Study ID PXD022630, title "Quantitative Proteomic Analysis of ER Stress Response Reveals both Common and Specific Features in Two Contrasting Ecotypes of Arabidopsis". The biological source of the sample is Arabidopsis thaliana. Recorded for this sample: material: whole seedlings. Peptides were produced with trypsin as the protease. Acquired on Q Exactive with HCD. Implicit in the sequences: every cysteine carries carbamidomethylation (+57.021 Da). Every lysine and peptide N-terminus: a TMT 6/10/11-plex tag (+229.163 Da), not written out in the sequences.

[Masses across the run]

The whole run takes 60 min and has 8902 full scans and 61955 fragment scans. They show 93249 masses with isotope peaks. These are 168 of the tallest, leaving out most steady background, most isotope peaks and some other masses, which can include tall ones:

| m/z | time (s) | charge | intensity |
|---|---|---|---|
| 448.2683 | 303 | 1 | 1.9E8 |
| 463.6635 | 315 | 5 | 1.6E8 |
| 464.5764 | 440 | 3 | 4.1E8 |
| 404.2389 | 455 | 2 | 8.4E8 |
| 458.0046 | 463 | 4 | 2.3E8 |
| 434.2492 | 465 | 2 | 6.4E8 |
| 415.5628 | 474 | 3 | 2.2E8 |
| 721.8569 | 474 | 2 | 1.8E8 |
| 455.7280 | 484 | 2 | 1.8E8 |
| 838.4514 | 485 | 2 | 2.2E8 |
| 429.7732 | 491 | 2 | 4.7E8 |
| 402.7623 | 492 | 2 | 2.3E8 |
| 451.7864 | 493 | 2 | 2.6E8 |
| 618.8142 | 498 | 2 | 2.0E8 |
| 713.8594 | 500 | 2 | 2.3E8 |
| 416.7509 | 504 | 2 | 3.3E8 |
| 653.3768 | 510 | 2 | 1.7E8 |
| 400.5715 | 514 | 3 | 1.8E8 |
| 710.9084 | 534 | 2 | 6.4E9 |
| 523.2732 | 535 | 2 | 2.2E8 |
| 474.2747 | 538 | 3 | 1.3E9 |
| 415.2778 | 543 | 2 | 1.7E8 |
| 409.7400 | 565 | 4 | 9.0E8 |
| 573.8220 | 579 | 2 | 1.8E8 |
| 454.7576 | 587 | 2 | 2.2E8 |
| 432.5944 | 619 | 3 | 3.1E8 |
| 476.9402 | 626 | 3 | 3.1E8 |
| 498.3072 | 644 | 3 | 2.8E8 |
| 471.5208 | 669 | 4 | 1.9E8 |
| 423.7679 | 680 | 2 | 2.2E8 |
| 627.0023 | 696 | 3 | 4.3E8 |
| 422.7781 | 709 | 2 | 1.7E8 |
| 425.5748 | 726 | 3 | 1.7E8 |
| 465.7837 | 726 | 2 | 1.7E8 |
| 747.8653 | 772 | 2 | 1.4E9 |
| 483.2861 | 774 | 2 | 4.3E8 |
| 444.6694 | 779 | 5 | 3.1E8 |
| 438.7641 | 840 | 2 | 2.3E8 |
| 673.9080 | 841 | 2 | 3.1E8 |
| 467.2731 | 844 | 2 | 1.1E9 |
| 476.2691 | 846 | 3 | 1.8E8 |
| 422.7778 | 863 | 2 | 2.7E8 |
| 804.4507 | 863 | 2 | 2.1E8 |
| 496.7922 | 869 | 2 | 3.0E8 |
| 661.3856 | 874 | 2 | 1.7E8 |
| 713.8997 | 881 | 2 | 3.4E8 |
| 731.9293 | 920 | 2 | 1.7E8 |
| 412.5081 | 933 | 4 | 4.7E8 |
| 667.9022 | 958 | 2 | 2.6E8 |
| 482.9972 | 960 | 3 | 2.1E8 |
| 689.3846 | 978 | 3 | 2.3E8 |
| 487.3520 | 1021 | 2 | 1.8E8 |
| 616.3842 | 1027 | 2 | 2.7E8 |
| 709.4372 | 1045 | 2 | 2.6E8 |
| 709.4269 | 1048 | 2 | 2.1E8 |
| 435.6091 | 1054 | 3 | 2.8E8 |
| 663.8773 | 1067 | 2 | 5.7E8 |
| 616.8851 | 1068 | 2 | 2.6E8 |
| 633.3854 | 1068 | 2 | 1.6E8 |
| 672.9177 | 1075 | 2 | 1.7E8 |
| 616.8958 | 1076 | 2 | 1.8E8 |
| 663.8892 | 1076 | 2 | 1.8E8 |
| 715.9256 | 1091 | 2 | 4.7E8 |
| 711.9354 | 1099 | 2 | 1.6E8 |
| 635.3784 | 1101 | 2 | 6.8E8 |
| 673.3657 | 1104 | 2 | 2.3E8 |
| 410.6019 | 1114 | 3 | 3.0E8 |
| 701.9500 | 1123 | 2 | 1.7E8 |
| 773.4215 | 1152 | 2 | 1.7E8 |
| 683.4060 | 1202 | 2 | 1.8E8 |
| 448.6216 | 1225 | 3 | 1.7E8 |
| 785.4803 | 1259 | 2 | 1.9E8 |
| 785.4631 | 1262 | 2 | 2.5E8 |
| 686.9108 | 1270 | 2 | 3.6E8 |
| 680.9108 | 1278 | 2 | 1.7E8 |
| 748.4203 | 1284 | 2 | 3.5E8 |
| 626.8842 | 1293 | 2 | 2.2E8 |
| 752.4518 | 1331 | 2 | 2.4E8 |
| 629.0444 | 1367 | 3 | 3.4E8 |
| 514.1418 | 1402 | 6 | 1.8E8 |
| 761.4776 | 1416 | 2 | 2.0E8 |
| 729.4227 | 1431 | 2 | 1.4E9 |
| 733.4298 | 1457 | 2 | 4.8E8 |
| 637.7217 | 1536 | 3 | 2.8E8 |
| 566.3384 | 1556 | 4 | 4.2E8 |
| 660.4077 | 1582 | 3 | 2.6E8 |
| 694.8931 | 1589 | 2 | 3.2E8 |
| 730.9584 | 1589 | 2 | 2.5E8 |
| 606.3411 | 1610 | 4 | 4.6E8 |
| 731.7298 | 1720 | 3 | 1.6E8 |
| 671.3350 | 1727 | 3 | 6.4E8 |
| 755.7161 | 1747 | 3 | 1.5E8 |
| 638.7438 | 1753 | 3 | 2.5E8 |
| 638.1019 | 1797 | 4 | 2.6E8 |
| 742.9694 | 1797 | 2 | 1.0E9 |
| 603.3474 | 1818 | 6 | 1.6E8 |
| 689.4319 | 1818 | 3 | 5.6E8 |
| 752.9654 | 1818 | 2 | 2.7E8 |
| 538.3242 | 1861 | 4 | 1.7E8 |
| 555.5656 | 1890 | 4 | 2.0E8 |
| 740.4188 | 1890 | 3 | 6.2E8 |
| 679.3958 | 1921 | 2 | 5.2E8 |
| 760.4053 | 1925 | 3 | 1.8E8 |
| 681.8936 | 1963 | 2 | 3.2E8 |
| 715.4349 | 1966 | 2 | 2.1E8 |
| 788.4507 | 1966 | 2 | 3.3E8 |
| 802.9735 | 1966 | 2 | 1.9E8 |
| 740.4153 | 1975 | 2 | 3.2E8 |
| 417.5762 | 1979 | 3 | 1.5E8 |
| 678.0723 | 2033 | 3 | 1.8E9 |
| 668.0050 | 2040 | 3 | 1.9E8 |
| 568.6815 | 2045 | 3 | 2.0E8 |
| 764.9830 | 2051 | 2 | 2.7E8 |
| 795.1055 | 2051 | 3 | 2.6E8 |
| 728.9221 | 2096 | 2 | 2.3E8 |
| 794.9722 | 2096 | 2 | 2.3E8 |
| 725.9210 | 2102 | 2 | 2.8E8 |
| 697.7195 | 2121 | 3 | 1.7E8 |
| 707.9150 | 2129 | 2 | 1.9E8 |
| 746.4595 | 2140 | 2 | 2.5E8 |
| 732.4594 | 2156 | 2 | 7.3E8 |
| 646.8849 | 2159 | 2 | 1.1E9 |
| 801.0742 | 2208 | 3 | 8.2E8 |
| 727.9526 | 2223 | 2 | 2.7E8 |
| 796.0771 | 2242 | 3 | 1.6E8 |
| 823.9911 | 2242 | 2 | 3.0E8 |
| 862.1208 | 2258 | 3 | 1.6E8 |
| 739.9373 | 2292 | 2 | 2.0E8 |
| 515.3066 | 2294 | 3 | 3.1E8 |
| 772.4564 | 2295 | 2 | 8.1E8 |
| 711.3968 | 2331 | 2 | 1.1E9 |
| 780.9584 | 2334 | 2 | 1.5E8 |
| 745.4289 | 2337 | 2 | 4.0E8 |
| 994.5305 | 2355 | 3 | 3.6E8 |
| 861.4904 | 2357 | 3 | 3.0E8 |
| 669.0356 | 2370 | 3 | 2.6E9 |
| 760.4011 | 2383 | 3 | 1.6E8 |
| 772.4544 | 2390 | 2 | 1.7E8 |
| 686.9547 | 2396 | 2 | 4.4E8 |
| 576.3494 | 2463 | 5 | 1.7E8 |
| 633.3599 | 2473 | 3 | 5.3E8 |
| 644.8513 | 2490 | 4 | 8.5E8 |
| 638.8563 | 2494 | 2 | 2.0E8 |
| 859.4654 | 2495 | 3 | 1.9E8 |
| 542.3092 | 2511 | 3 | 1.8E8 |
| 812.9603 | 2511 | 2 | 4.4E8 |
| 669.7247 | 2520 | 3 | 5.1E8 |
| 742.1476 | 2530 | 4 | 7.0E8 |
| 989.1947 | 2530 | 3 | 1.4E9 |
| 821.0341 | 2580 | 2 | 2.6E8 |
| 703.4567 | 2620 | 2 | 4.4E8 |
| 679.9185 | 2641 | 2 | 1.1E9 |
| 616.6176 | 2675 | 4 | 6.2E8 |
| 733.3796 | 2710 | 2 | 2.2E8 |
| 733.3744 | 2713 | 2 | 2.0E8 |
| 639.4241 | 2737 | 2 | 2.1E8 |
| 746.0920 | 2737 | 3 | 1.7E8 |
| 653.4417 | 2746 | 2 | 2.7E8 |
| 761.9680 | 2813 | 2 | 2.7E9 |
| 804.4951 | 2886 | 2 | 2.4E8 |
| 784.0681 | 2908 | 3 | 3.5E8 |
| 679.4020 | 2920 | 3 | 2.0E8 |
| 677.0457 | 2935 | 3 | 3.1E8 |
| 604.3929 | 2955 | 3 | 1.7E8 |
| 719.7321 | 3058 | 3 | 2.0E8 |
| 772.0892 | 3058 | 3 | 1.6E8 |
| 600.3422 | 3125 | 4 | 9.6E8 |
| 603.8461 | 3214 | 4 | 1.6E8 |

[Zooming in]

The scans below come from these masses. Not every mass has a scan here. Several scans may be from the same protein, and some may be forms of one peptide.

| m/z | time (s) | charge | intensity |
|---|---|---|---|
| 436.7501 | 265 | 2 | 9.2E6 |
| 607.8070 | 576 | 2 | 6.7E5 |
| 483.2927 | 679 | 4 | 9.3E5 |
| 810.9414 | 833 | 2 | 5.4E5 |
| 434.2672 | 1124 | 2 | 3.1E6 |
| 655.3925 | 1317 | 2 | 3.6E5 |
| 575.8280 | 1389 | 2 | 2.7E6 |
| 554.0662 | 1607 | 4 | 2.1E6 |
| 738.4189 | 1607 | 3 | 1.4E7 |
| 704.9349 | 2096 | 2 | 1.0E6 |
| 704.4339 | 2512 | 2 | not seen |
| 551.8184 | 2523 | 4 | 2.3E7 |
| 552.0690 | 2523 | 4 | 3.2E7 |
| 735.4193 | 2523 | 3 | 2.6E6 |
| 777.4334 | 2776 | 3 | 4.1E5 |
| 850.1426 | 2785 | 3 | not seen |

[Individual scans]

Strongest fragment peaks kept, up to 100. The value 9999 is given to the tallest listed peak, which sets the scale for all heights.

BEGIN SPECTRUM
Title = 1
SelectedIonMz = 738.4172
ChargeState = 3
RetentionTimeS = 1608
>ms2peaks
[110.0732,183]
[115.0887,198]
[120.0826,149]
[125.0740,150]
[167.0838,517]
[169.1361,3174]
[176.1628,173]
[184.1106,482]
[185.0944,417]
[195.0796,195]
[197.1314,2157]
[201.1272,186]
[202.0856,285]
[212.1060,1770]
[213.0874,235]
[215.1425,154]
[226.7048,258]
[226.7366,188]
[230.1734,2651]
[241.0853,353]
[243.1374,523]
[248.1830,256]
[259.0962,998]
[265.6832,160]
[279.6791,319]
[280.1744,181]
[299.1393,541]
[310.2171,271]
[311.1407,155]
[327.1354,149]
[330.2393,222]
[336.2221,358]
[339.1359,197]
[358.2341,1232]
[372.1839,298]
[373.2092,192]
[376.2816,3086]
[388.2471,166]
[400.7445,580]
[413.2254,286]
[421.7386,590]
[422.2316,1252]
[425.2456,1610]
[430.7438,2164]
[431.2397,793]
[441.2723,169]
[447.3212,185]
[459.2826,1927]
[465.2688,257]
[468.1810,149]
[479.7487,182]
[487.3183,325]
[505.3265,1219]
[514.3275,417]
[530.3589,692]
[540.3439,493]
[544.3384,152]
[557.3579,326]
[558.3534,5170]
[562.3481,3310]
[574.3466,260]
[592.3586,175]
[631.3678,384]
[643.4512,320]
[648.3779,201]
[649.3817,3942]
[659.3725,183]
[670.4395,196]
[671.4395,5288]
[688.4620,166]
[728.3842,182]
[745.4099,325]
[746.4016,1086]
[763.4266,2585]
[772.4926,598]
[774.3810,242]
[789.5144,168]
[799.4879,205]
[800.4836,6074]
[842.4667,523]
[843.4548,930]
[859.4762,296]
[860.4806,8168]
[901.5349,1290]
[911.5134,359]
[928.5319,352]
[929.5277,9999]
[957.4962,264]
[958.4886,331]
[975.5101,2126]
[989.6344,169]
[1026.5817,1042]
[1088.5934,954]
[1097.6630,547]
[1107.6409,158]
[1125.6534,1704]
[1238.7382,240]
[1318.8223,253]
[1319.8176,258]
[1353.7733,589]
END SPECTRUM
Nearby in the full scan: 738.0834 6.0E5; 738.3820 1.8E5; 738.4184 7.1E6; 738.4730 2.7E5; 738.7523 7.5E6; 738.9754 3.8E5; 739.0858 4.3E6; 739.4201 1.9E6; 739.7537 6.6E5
Assignment: QTVIEEPVIDPNSGEK
Estimated probability: 99%
Protein: V-type proton ATPase subunit a3 (VHA-a3, Q8W4S4)
Matched peaks: [(376.2816, "y1"), (505.3265, "y2"), (562.3481, "y3"), (649.3817, "y4"), (763.4266, "y5"), (860.4806, "y6"), (430.7438, "y6 2+"), (975.5101, "y7"), (1088.5934, "y8"), (358.2341, "b1"), (459.2826, "b2"), (558.3534, "b3"), (671.4395, "b4"), (800.4836, "b5"), (929.5277, "b6"), (1026.5817, "b7"), (1125.6534, "b8"), (1238.7382, "b9"), (1353.7733, "b10"), (487.3183, "y2-H2O"), (544.3384, "y3-H2O"), (631.3678, "y4-H2O"), (745.4099, "y5-H2O"), (746.4016, "y5-NH3"), (373.2092, "y5-H2O 2+"), (842.4667, "y6-H2O"), (843.4548, "y6-NH3"), (421.7386, "y6-H2O 2+"), (422.2316, "y6-NH3 2+"), (957.4962, "y7-H2O"), (958.4886, "y7-NH3"), (479.7487, "y7-NH3 2+"), (441.2723, "b2-H2O"), (540.3439, "b3-H2O"), (911.5134, "b6-H2O"), (1107.6409, "b8-H2O"), (330.2393, "a1"), (530.3589, "a3"), (643.4512, "a4"), (772.4926, "a5"), (901.5349, "a6"), (1097.6630, "a8"), (169.1361, "internal PV-CO"), (184.1106, "internal PN-CO"), (185.0944, "internal DP-CO"), (197.1314, "internal PV"), (201.1272, "internal TV"), (202.0856, "internal NS"), (212.1060, "internal PN"), (213.0874, "internal DP"), (215.1425, "internal IE-CO"), (241.0853, "internal EE-H2O"), (243.1374, "internal IE"), (259.0962, "internal EE"), (299.1393, "internal PNS"), (310.2171, "internal PVI"), (327.1354, "internal DPN"), (372.1839, "internal IEE"), (425.2456, "internal PVID"), (230.1734, "cleaved tag"), (431.2397, "y6 2+ 13C")]

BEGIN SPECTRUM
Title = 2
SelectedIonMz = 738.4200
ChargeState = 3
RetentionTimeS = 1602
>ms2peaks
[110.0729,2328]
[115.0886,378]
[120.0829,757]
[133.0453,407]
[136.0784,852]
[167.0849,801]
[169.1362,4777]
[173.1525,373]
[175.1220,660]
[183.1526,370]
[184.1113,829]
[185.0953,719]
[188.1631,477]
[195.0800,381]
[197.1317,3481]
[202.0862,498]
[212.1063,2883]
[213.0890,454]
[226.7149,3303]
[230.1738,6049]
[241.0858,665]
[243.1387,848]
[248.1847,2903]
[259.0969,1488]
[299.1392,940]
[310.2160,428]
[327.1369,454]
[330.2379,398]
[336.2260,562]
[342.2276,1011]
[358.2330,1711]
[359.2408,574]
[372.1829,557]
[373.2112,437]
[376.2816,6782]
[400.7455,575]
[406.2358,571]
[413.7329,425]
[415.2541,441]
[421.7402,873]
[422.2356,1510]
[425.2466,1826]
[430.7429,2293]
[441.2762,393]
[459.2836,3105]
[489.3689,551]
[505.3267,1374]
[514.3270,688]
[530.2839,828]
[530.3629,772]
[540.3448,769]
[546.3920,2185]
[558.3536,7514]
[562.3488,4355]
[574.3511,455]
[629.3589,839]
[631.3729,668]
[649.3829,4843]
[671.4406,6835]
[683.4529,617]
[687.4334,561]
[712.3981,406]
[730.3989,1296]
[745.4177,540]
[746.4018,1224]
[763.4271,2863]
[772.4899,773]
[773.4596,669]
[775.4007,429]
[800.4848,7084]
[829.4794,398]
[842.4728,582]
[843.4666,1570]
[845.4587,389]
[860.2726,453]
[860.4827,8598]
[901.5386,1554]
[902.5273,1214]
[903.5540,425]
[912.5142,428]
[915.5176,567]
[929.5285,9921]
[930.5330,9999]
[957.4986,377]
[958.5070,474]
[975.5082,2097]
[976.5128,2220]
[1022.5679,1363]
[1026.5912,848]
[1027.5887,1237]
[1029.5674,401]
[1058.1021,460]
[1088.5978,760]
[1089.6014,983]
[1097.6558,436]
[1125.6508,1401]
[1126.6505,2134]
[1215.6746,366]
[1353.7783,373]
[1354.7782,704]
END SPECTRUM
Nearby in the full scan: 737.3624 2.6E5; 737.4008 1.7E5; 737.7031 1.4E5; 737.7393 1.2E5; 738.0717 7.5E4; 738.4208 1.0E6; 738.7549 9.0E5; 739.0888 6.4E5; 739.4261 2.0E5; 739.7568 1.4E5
Same precursor as scan 1 and at about the same time. Shared peaks include that scan's y2, y3, y4, y5, y6, y6 2+, y7 and y8.
Assignment: QTVIEEPVIDPNSGEK
Estimated probability: 99%
Protein: V-type proton ATPase subunit a3 (VHA-a3, Q8W4S4)
Matched peaks: [(376.2816, "y1"), (505.3267, "y2"), (562.3488, "y3"), (649.3829, "y4"), (763.4271, "y5"), (860.4827, "y6"), (430.7429, "y6 2+"), (975.5082, "y7"), (1088.5978, "y8"), (358.2330, "b1"), (459.2836, "b2"), (558.3536, "b3"), (671.4406, "b4"), (800.4848, "b5"), (929.5285, "b6"), (1026.5912, "b7"), (1125.6508, "b8"), (1353.7783, "b10"), (631.3729, "y4-H2O"), (745.4177, "y5-H2O"), (746.4018, "y5-NH3"), (373.2112, "y5-H2O 2+"), (842.4728, "y6-H2O"), (421.7402, "y6-H2O 2+"), (422.2356, "y6-NH3 2+"), (957.4986, "y7-H2O"), (441.2762, "b2-H2O"), (540.3448, "b3-H2O"), (330.2379, "a1"), (530.3629, "a3"), (772.4899, "a5"), (901.5386, "a6"), (1097.6558, "a8"), (169.1362, "internal PV-CO"), (184.1113, "internal PN-CO"), (185.0953, "internal DP-CO"), (197.1317, "internal PV"), (202.0862, "internal NS"), (212.1063, "internal PN"), (213.0890, "internal DP"), (241.0858, "internal EE-H2O"), (243.1387, "internal IE"), (259.0969, "internal EE"), (299.1392, "internal PNS"), (310.2160, "internal PVI"), (327.1369, "internal DPN"), (372.1829, "internal IEE"), (425.2466, "internal PVID"), (230.1738, "cleaved tag"), (359.2408, "b1 13C"), (902.5273, "a6 13C"), (930.5330, "b6 13C"), (976.5128, "y7 13C"), (1089.6014, "y8 13C")]

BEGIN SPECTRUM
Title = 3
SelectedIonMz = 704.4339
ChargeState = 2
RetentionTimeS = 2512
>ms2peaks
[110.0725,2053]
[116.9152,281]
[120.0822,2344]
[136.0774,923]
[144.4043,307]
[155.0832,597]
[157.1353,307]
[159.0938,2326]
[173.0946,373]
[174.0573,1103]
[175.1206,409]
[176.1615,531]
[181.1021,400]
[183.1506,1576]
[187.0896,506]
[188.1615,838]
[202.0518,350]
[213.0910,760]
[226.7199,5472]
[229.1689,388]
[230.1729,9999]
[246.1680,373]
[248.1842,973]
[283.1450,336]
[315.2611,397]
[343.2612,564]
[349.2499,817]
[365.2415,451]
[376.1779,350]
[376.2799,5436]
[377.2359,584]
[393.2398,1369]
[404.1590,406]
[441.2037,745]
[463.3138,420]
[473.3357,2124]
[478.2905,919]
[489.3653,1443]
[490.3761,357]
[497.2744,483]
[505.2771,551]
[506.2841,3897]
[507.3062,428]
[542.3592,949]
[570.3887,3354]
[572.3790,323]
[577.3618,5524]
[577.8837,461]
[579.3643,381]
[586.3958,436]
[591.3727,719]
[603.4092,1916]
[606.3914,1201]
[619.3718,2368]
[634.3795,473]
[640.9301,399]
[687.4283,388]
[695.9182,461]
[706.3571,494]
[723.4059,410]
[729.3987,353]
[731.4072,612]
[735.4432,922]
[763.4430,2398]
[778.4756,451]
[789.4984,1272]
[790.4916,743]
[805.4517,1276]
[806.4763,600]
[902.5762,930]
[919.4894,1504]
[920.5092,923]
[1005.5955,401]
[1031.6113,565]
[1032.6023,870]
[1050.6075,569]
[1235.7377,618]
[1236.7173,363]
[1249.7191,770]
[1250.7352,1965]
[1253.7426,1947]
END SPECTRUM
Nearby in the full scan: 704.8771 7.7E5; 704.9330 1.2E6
Assignment: FELWNLK
Estimated probability: 99%
Protein: V-type proton ATPase subunit a3 (VHA-a3, Q8W4S4)
Matched peaks: [(376.2799, "y1"), (489.3653, "y2"), (603.4092, "y3"), (789.4984, "y4"), (902.5762, "y5"), (1031.6113, "y6"), (377.2359, "b1"), (506.2841, "b2"), (619.3718, "b3"), (805.4517, "b4"), (919.4894, "b5"), (1032.6023, "b6"), (586.3958, "y3-NH3"), (507.3062, "y6-H2O 2+"), (349.2499, "a1"), (478.2905, "a2"), (591.3727, "a3"), (695.9182, "p-NH3 2+"), (120.0822, "Imm-F"), (159.0938, "Imm-W"), (230.1729, "cleaved tag"), (490.3761, "y2 13C"), (790.4916, "y4 13C")]

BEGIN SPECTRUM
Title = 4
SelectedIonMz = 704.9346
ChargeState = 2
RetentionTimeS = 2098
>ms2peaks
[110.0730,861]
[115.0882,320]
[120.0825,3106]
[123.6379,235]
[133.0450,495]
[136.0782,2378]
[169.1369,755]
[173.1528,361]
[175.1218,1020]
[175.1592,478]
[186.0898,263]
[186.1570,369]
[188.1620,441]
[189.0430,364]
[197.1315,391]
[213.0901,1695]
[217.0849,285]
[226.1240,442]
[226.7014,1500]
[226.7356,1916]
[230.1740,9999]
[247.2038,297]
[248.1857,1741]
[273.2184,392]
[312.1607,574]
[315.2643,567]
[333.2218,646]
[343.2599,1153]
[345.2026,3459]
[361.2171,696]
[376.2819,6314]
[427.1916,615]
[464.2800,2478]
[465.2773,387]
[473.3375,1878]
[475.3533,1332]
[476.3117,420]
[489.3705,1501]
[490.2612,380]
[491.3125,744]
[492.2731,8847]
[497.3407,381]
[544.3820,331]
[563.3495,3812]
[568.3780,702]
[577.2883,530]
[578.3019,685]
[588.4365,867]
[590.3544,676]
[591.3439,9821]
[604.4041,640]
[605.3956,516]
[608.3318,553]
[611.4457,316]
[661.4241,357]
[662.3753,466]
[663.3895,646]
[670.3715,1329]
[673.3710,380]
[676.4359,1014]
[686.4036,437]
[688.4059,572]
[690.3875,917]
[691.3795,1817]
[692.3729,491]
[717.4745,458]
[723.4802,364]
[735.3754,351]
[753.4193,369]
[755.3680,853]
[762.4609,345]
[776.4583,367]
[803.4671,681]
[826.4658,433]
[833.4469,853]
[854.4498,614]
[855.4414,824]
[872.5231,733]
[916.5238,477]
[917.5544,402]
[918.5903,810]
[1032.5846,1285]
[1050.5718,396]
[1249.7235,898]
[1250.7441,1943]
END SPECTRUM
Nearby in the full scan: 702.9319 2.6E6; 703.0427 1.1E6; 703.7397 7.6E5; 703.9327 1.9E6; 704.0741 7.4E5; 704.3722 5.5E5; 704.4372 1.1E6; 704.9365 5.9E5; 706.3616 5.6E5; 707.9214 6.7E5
Assignment: MESLLLDK with an M+2 precursor
Estimated probability: 90%
Protein: Protein CASP (CASP, Q9LS42)
Matched peaks: [(376.2819, "y1"), (491.3125, "y2"), (604.4041, "y3"), (717.4745, "y4"), (917.5544, "y6"), (361.2171, "b1"), (490.2612, "b2"), (577.2883, "b3"), (690.3875, "b4"), (803.4671, "b5"), (916.5238, "b6"), (333.2218, "a1"), (230.1740, "cleaved tag"), (691.3795, "b4 13C"), (692.3729, "b4 13C2")]

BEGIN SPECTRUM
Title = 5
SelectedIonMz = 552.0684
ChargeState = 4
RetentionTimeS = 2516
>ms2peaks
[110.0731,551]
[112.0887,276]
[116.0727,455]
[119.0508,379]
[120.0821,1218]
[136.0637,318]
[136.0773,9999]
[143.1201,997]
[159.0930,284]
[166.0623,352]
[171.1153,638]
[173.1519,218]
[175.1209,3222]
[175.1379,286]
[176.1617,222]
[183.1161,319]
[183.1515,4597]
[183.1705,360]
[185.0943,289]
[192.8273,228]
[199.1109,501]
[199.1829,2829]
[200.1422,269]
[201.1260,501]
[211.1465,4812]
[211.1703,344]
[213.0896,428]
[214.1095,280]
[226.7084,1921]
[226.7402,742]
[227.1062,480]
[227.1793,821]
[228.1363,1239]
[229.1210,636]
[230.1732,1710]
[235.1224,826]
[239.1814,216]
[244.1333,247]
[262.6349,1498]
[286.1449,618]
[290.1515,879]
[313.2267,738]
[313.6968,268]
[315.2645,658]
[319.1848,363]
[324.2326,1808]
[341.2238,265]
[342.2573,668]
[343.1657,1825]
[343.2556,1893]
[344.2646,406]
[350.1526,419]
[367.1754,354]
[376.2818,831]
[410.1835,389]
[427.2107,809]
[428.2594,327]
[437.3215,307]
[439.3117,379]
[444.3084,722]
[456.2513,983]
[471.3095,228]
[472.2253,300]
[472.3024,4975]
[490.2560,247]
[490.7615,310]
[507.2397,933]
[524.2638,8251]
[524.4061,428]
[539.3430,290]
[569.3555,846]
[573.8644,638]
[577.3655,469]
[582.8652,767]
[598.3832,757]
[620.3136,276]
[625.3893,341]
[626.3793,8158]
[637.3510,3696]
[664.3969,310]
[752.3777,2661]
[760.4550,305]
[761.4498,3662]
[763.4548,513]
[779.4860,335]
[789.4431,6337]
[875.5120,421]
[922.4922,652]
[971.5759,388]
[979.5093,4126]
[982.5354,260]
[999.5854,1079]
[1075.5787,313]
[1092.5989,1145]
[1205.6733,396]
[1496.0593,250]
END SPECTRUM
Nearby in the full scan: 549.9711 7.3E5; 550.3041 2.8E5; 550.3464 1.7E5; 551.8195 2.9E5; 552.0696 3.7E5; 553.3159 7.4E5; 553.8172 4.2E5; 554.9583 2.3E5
Assignment: LEPGYPLIIGGIDIPHDR with an M+1 precursor
Estimated probability: 99%
Protein: a variant or close relative of 2-C-methyl-D-erythritol 2,4-cyclodiphosphate synthase, chloroplastic (ISPF, Q9CAK8)
Matched peaks: [(175.1209, "y1"), (290.1515, "y2"), (427.2107, "y3"), (214.1095, "y3 2+"), (524.2638, "y4"), (262.6349, "y4 2+"), (637.3510, "y5"), (752.3777, "y6"), (922.4922, "y8"), (979.5093, "y9"), (490.2560, "y9 2+"), (1092.5989, "y10"), (1205.6733, "y11"), (343.2556, "b1"), (472.3024, "b2"), (569.3555, "b3"), (626.3793, "b4"), (789.4431, "b5"), (999.5854, "b7"), (410.1835, "y3-NH3"), (507.2397, "y4-NH3"), (620.3136, "y5-NH3"), (1075.5787, "y10-NH3"), (315.2645, "a1"), (444.3084, "a2"), (598.3832, "a4"), (761.4498, "a5"), (971.5759, "a7"), (143.1201, "internal IG-CO"), (171.1153, "internal IG"), (183.1515, "internal PL-CO"), (199.1109, "internal EP-CO"), (199.1829, "internal LI-CO"), (201.1260, "internal ID-CO"), (211.1465, "internal PL"), (227.1062, "internal EP"), (227.1793, "internal LI"), (228.1363, "internal IGG"), (229.1210, "internal ID"), (235.1224, "internal PH"), (286.1449, "internal GID"), (324.2326, "internal PLI"), (341.2238, "internal IIGG"), (343.1657, "internal GGID"), (350.1526, "internal PHD"), (437.3215, "internal PLII"), (110.0731, "Imm-H"), (112.0887, "Imm-R-NH3"), (136.0773, "Imm-Y"), (230.1732, "cleaved tag"), (344.2646, "b1 13C"), (490.7615, "y9 2+ 13C")]

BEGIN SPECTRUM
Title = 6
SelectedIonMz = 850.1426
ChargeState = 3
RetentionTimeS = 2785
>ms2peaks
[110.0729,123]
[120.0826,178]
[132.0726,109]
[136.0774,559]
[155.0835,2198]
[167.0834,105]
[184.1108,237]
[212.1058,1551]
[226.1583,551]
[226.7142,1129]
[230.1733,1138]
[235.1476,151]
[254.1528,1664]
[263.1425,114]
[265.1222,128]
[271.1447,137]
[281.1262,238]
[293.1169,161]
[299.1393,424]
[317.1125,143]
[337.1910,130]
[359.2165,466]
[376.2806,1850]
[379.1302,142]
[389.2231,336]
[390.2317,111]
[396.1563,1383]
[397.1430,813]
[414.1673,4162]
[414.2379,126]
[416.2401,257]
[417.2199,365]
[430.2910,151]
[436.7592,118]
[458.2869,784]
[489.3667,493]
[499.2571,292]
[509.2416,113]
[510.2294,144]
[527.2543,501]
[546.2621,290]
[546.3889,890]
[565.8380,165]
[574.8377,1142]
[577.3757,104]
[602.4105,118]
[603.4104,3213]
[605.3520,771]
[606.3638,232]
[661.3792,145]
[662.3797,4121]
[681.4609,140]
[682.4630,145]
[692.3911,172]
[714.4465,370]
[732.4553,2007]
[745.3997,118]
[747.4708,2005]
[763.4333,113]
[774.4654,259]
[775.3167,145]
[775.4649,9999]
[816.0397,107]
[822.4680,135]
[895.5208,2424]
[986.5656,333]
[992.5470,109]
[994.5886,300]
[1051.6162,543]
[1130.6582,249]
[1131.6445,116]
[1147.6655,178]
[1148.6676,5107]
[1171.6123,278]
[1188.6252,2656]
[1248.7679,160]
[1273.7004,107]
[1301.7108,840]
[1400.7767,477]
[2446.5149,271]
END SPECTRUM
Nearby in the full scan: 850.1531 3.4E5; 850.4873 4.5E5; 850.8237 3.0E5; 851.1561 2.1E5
Assignment: EVFGLPNSDLVPGVYEGGLK
Estimated probability: 90%
Protein: protein-histidine N-methyltransferase (AT9943_LOCUS15525, A0A7G2F043)
Matched peaks: [(376.2806, "y1"), (489.3667, "y2"), (546.3889, "y3"), (603.4104, "y4"), (732.4553, "y5"), (895.5208, "y6"), (994.5886, "y7"), (1051.6162, "y8"), (1148.6676, "y9"), (574.8377, "y9 2+"), (359.2165, "b1"), (458.2869, "b2"), (605.3520, "b3"), (662.3797, "b4"), (775.4649, "b5"), (986.5656, "b7"), (1188.6252, "b9"), (1301.7108, "b10"), (1400.7767, "b11"), (714.4465, "y5-H2O"), (1130.6582, "y9-H2O"), (1131.6445, "y9-NH3"), (430.2910, "a2"), (747.4708, "a5"), (1273.7004, "a10"), (155.0835, "internal PG"), (184.1108, "internal PN-CO"), (212.1058, "internal PN"), (235.1476, "internal VY-CO"), (254.1528, "internal VPG"), (263.1425, "internal VY"), (265.1222, "internal YE-CO"), (281.1262, "internal PNS-H2O"), (293.1169, "internal YE"), (299.1393, "internal PNS"), (317.1125, "internal NSD"), (414.1673, "internal PNSD"), (417.2199, "internal PGVY"), (527.2543, "internal PNSDL"), (546.2621, "internal PGVYE"), (120.0826, "Imm-F"), (136.0774, "Imm-Y"), (230.1733, "cleaved tag"), (606.3638, "b3 13C")]

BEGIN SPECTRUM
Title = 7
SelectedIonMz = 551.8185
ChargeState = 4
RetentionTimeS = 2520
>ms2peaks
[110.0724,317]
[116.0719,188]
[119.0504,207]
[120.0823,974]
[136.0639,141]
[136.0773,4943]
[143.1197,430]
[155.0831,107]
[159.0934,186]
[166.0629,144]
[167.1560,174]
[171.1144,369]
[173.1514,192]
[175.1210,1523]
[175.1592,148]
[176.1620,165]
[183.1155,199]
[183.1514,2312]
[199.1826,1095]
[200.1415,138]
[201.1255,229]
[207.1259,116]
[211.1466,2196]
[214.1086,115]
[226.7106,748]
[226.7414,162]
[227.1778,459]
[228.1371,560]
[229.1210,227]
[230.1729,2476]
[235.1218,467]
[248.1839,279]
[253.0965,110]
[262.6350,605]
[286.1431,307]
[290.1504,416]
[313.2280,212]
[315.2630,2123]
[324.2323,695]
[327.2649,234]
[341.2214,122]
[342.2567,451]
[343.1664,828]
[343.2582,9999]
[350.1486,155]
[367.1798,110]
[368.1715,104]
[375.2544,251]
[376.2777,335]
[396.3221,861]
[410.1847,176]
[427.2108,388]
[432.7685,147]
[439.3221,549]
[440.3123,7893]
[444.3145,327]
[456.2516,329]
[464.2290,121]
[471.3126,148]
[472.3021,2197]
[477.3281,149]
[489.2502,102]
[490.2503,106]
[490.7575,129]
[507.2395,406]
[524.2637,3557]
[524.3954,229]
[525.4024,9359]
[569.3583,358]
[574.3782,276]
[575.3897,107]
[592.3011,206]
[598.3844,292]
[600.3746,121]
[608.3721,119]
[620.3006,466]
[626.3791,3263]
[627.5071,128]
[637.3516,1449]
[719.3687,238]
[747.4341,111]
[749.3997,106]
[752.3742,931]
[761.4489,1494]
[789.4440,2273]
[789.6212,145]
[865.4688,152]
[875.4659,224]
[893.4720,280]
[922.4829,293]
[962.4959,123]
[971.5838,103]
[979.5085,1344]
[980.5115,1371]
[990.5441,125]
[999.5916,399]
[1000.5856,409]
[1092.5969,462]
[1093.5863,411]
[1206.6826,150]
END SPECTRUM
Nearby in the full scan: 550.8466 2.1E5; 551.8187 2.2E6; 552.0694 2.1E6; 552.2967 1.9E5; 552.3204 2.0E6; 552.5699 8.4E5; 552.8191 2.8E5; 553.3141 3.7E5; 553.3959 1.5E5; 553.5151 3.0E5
Assignment: LEPGYPLIIGGIDIPHDR
Estimated probability: 99%
Protein: a variant or close relative of 2-C-methyl-D-erythritol 2,4-cyclodiphosphate synthase, chloroplastic (ISPF, Q9CAK8)
Matched peaks: [(175.1210, "y1"), (290.1504, "y2"), (427.2108, "y3"), (214.1086, "y3 2+"), (524.2637, "y4"), (262.6350, "y4 2+"), (637.3516, "y5"), (752.3742, "y6"), (865.4688, "y7"), (922.4829, "y8"), (979.5085, "y9"), (490.2503, "y9 2+"), (1092.5969, "y10"), (343.2582, "b1"), (472.3021, "b2"), (569.3583, "b3"), (626.3791, "b4"), (789.4440, "b5"), (999.5916, "b7"), (410.1847, "y3-NH3"), (507.2395, "y4-NH3"), (608.3721, "b4-H2O"), (315.2630, "a1"), (444.3145, "a2"), (598.3844, "a4"), (761.4489, "a5"), (971.5838, "a7"), (143.1197, "internal IG-CO"), (155.0831, "internal PG"), (171.1144, "internal IG"), (183.1514, "internal PL-CO"), (199.1826, "internal LI-CO"), (201.1255, "internal ID-CO"), (207.1259, "internal PH-CO"), (211.1466, "internal PL"), (227.1778, "internal LI"), (228.1371, "internal IGG"), (229.1210, "internal ID"), (235.1218, "internal PH"), (253.0965, "internal HD"), (286.1431, "internal GID"), (324.2323, "internal PLI"), (341.2214, "internal IIGG"), (343.1664, "internal GGID"), (350.1486, "internal PHD"), (110.0724, "Imm-H"), (136.0773, "Imm-Y"), (230.1729, "cleaved tag"), (490.7575, "y9 2+ 13C"), (980.5115, "y9 13C"), (1000.5856, "b7 13C"), (1093.5863, "y10 13C")]

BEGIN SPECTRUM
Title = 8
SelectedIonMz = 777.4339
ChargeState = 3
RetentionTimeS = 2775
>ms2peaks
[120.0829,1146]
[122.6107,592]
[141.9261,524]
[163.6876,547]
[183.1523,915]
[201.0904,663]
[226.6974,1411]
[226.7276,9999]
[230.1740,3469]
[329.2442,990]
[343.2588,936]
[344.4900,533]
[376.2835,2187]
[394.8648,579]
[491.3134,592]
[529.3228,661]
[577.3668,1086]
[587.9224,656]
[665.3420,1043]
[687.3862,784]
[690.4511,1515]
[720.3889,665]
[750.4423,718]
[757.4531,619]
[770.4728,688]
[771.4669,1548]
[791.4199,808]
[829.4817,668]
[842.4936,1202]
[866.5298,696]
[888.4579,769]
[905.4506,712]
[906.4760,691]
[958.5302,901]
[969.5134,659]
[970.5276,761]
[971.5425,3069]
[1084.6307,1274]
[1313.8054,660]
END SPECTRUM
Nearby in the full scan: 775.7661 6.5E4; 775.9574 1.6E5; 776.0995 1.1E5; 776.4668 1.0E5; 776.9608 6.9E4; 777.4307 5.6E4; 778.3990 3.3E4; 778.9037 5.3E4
Assignment: LGELEAELVEINANN[Deamidated]DK
Estimated probability: 60%
Could also be: LGELEAELVEINAN[Deamidated]NDK, 40%
Protein: V-type proton ATPase subunit a3 (VHA-a3, Q8W4S4)
Matched peaks under the best match: [(376.2835, "y1"), (491.3134, "y2"), (720.3889, "y4"), (791.4199, "y5"), (905.4506, "y6"), (343.2588, "b1"), (529.3228, "b3"), (771.4669, "b5"), (842.4936, "b6"), (971.5425, "b7"), (1084.6307, "b8"), (888.4579, "y6-NH3"), (230.1740, "cleaved tag")]

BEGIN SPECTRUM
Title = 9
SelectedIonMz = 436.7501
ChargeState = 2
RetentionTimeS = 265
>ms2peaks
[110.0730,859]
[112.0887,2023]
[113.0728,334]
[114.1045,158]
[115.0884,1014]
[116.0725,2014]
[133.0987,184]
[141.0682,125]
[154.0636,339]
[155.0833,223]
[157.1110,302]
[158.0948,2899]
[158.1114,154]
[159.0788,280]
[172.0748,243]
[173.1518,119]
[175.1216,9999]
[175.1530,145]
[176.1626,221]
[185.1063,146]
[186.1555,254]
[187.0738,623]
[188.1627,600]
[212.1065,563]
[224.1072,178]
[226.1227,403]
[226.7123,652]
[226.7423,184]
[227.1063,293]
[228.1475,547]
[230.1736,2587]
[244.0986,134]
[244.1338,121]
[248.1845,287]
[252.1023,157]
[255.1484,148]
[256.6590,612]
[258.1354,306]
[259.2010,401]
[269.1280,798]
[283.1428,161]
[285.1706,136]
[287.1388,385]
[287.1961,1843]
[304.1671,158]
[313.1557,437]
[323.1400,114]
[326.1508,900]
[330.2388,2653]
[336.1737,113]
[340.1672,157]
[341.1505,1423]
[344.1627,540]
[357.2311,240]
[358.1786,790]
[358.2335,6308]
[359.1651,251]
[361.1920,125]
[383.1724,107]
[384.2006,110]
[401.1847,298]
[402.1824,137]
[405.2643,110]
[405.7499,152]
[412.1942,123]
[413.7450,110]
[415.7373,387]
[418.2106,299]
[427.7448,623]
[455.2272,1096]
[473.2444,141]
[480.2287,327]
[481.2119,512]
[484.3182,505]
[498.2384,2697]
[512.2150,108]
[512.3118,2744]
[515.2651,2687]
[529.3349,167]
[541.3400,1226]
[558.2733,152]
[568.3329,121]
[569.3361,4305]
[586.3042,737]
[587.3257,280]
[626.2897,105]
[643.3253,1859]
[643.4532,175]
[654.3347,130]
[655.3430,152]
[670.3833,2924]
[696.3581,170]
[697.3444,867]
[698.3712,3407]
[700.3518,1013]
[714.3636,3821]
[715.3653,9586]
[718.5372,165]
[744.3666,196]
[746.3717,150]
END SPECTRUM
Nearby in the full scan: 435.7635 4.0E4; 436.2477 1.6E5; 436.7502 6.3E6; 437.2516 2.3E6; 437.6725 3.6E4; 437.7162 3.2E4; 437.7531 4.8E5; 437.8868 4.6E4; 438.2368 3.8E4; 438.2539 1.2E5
Assignment: GAPGGER
Estimated probability: 99%
Protein: Glycine-rich RNA-binding protein RZ1A (RZ1A, Q9LIN3)
Matched peaks: [(175.1216, "y1"), (304.1671, "y2"), (361.1920, "y3"), (418.2106, "y4"), (515.2651, "y5"), (258.1354, "y5 2+"), (586.3042, "y6"), (287.1961, "b1"), (358.2335, "b2"), (512.3118, "b4"), (569.3361, "b5"), (698.3712, "b6"), (157.1110, "y1-H2O"), (158.0948, "y1-NH3"), (287.1388, "y2-NH3"), (344.1627, "y3-NH3"), (401.1847, "y4-NH3"), (498.2384, "y5-NH3"), (259.2010, "a1"), (330.2388, "a2"), (484.3182, "a4"), (541.3400, "a5"), (670.3833, "a6"), (427.7448, "p-H2O 2+"), (155.0833, "internal PG"), (159.0788, "internal GE-CO"), (187.0738, "internal GE"), (212.1065, "internal PGG"), (226.1227, "internal APG"), (244.0986, "internal GGE"), (283.1428, "internal APGG"), (341.1505, "internal PGGE"), (112.0887, "Imm-R-NH3"), (230.1736, "cleaved tag"), (402.1824, "y4-NH3 13C")]

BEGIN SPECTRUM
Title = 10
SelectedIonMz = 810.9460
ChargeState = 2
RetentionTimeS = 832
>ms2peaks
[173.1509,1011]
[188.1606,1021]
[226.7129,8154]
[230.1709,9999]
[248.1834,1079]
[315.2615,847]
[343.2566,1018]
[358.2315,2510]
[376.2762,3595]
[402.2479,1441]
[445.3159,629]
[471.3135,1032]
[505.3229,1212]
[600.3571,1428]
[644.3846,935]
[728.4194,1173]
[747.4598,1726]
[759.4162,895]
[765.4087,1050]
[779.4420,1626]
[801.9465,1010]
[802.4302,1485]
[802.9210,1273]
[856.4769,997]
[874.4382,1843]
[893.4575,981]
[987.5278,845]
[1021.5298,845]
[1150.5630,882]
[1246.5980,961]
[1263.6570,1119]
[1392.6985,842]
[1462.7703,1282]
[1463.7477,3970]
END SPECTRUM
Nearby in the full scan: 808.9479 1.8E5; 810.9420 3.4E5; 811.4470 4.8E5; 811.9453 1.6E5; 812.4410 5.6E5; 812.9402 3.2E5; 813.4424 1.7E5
Assignment: QLEQQMEEK
Estimated probability: 99%
Protein: Protein CASP (CASP, Q9LS42)
Matched peaks: [(376.2762, "y1"), (505.3229, "y2"), (765.4087, "y4"), (893.4575, "y5"), (1021.5298, "y6"), (1150.5630, "y7"), (1263.6570, "y8"), (358.2315, "b1"), (471.3135, "b2"), (600.3571, "b3"), (728.4194, "b4"), (856.4769, "b5"), (987.5278, "b6"), (801.9465, "p-H2O 2+"), (802.4302, "p-NH3 2+"), (230.1709, "cleaved tag"), (802.9210, "p-NH3 2+ 13C")]

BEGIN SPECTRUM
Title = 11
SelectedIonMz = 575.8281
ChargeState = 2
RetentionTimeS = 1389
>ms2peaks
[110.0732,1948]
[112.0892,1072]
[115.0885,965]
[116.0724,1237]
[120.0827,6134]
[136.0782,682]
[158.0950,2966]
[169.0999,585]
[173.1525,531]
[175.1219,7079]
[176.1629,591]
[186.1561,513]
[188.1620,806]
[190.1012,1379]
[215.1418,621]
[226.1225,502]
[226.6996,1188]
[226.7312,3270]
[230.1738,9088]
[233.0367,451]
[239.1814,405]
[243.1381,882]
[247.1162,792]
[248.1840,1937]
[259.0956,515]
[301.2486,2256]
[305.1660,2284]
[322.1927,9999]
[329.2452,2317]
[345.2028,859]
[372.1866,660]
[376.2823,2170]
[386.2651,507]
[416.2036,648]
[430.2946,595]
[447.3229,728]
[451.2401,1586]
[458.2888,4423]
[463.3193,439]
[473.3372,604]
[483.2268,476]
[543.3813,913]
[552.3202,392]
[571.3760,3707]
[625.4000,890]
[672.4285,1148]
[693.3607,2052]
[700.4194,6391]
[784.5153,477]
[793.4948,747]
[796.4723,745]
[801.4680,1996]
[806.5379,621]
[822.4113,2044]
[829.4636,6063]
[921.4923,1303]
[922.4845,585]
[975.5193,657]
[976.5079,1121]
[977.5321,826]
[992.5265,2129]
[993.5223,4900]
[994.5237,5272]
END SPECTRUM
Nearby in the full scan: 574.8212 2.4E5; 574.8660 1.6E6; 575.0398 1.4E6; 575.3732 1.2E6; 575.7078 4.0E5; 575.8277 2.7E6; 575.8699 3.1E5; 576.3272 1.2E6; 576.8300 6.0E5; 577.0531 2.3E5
Assignment: VELEEFR
Estimated probability: 99%
Protein: Protein CASP (CASP, Q9LS42)
Matched peaks: [(175.1219, "y1"), (322.1927, "y2"), (451.2401, "y3"), (693.3607, "y5"), (822.4113, "y6"), (329.2452, "b1"), (458.2888, "b2"), (571.3760, "b3"), (700.4194, "b4"), (829.4636, "b5"), (158.0950, "y1-NH3"), (305.1660, "y2-NH3"), (301.2486, "a1"), (430.2946, "a2"), (543.3813, "a3"), (672.4285, "a4"), (801.4680, "a5"), (215.1418, "internal EL-CO"), (243.1381, "internal EL"), (259.0956, "internal EE"), (372.1866, "internal ELE"), (112.0892, "Imm-R-NH3"), (120.0827, "Imm-F"), (230.1738, "cleaved tag")]

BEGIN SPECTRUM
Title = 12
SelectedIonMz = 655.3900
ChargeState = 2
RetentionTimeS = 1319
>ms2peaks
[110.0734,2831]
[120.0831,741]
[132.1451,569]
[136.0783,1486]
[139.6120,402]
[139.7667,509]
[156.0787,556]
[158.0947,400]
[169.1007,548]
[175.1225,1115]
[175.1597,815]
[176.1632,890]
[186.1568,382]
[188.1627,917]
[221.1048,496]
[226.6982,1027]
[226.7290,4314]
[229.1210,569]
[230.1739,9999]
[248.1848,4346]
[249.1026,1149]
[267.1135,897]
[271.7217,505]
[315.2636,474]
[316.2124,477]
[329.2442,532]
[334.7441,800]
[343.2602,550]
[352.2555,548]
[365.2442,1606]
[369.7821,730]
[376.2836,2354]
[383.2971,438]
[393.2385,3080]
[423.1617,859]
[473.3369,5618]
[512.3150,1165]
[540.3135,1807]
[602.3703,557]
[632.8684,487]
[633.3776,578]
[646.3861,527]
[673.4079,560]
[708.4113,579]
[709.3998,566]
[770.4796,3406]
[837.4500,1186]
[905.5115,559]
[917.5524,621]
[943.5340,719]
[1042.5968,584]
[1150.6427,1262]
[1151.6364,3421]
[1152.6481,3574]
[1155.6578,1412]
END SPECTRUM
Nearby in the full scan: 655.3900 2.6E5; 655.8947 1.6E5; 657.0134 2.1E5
Assignment: YFPAEPK
Estimated probability: 99%
Protein: Long chain base biosynthesis protein 2a (LCB2a, Q9LSZ9)
Matched peaks: [(376.2836, "y1"), (473.3369, "y2"), (602.3703, "y3"), (673.4079, "y4"), (770.4796, "y5"), (917.5524, "y6"), (393.2385, "b1"), (540.3135, "b2"), (708.4113, "b4"), (837.4500, "b5"), (365.2442, "a1"), (512.3150, "a2"), (646.3861, "p-H2O 2+"), (120.0831, "Imm-F"), (136.0783, "Imm-Y"), (230.1739, "cleaved tag")]

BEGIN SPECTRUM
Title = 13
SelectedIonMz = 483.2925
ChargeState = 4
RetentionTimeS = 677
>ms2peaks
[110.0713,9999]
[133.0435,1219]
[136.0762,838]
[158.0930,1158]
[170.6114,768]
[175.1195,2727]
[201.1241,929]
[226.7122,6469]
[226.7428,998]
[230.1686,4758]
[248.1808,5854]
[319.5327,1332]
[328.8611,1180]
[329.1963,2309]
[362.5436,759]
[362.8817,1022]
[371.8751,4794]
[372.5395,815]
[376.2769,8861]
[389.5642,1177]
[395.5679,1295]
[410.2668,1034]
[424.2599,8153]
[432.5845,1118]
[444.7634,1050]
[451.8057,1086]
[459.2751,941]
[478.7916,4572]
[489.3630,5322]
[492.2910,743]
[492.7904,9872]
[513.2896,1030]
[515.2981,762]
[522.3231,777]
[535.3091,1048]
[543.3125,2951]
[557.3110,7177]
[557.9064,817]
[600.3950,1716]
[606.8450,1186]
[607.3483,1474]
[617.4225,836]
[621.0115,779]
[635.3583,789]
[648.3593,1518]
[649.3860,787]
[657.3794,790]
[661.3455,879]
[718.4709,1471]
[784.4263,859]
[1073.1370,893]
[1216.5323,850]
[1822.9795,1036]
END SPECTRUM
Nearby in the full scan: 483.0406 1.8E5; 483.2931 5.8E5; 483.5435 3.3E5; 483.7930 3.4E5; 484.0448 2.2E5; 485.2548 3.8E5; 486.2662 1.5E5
Assignment: KMEHEVTQLK
Estimated probability: 90%
Protein: Protein CASP (CASP, Q9LS42)
Matched peaks: [(376.2769, "y1"), (489.3630, "y2"), (617.4225, "y3"), (718.4709, "b2"), (424.2599, "b3 2+"), (492.7904, "b4 2+"), (328.8611, "b4 3+"), (557.3110, "b5 2+"), (371.8751, "b5 3+"), (606.8450, "b6 2+"), (600.3950, "y3-NH3"), (648.3593, "b7-H2O 2+"), (478.7916, "p-H2O 4+"), (201.1241, "internal VT"), (110.0713, "Imm-H"), (230.1686, "cleaved tag"), (607.3483, "b6 2+ 13C")]

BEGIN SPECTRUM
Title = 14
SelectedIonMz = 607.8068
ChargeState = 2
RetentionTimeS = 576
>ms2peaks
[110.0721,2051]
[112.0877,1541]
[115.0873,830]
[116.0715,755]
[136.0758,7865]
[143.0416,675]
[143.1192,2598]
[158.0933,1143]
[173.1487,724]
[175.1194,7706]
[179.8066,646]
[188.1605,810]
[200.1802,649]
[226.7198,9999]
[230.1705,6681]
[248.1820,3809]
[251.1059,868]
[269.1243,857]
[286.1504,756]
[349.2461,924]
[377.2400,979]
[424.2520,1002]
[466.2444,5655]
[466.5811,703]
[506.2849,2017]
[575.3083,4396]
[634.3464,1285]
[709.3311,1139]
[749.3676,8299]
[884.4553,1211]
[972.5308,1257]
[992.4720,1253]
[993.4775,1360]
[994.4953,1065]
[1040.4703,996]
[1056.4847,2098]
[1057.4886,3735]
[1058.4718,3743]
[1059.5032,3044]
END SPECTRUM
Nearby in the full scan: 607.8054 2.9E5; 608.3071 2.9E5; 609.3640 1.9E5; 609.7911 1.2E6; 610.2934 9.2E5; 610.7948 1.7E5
Assignment: FEQDYQR
Estimated probability: 85%
Protein: Protein PSK SIMULATOR 1 (PSI1, Q9XID5)
Matched peaks: [(175.1194, "y1"), (466.2444, "y3"), (709.3311, "y5"), (377.2400, "b1"), (506.2849, "b2"), (634.3464, "b3"), (749.3676, "b4"), (158.0933, "y1-NH3"), (286.1504, "y2-NH3"), (349.2461, "a1"), (112.0877, "Imm-R-NH3"), (136.0758, "Imm-Y"), (230.1705, "cleaved tag")]

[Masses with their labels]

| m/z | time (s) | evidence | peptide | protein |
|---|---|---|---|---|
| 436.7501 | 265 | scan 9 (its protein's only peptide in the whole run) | GAPGGER | RZ1A (rests on one peptide) |
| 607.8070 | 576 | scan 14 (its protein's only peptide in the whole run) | FEQDYQR | PSI1 (rests on one peptide) |
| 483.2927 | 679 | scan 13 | KMEHEVTQLK | CASP |
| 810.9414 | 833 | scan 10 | QLEQQMEEK | CASP |
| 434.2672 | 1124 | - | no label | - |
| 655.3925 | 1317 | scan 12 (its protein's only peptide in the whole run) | YFPAEPK | LCB2a (rests on one peptide) |
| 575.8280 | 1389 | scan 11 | VELEEFR | CASP |
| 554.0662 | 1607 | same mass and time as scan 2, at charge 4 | QTVIEEPVIDPNSGEK | VHA-a3 |
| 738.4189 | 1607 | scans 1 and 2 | QTVIEEPVIDPNSGEK | VHA-a3 |
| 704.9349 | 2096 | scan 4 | MESLLLDK with an M+2 precursor | CASP |
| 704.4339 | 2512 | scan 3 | FELWNLK | VHA-a3 |
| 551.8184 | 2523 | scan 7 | LEPGYPLIIGGIDIPHDR | a variant or close relative of ISPF |
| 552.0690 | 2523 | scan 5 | LEPGYPLIIGGIDIPHDR with an M+1 precursor | a variant or close relative of ISPF |
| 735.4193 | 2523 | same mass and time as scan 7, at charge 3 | LEPGYPLIIGGIDIPHDR | a variant or close relative of ISPF |
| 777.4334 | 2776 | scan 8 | LGELEAELVEINANN[Deamidated]DK (site uncertain) | VHA-a3 |
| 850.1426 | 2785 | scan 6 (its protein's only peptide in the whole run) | EVFGLPNSDLVPGVYEGGLK | protein-histidine N-methyltransferase (A0A7G2F043) (rests on one peptide) |

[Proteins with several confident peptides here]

- Scans 1, 2, 3 and 8: 3 peptides of V-type proton ATPase subunit a3 (VHA-a3, Q8W4S4). These scans cover residues 110-126, 222-237 and 313-319 of its 821 residues.
- Scans 4, 10, 11 and 13: 4 peptides of Protein CASP (CASP, Q9LS42). These scans cover residues 149-155, 177-185, 408-415 and 418-427 of its 689 residues.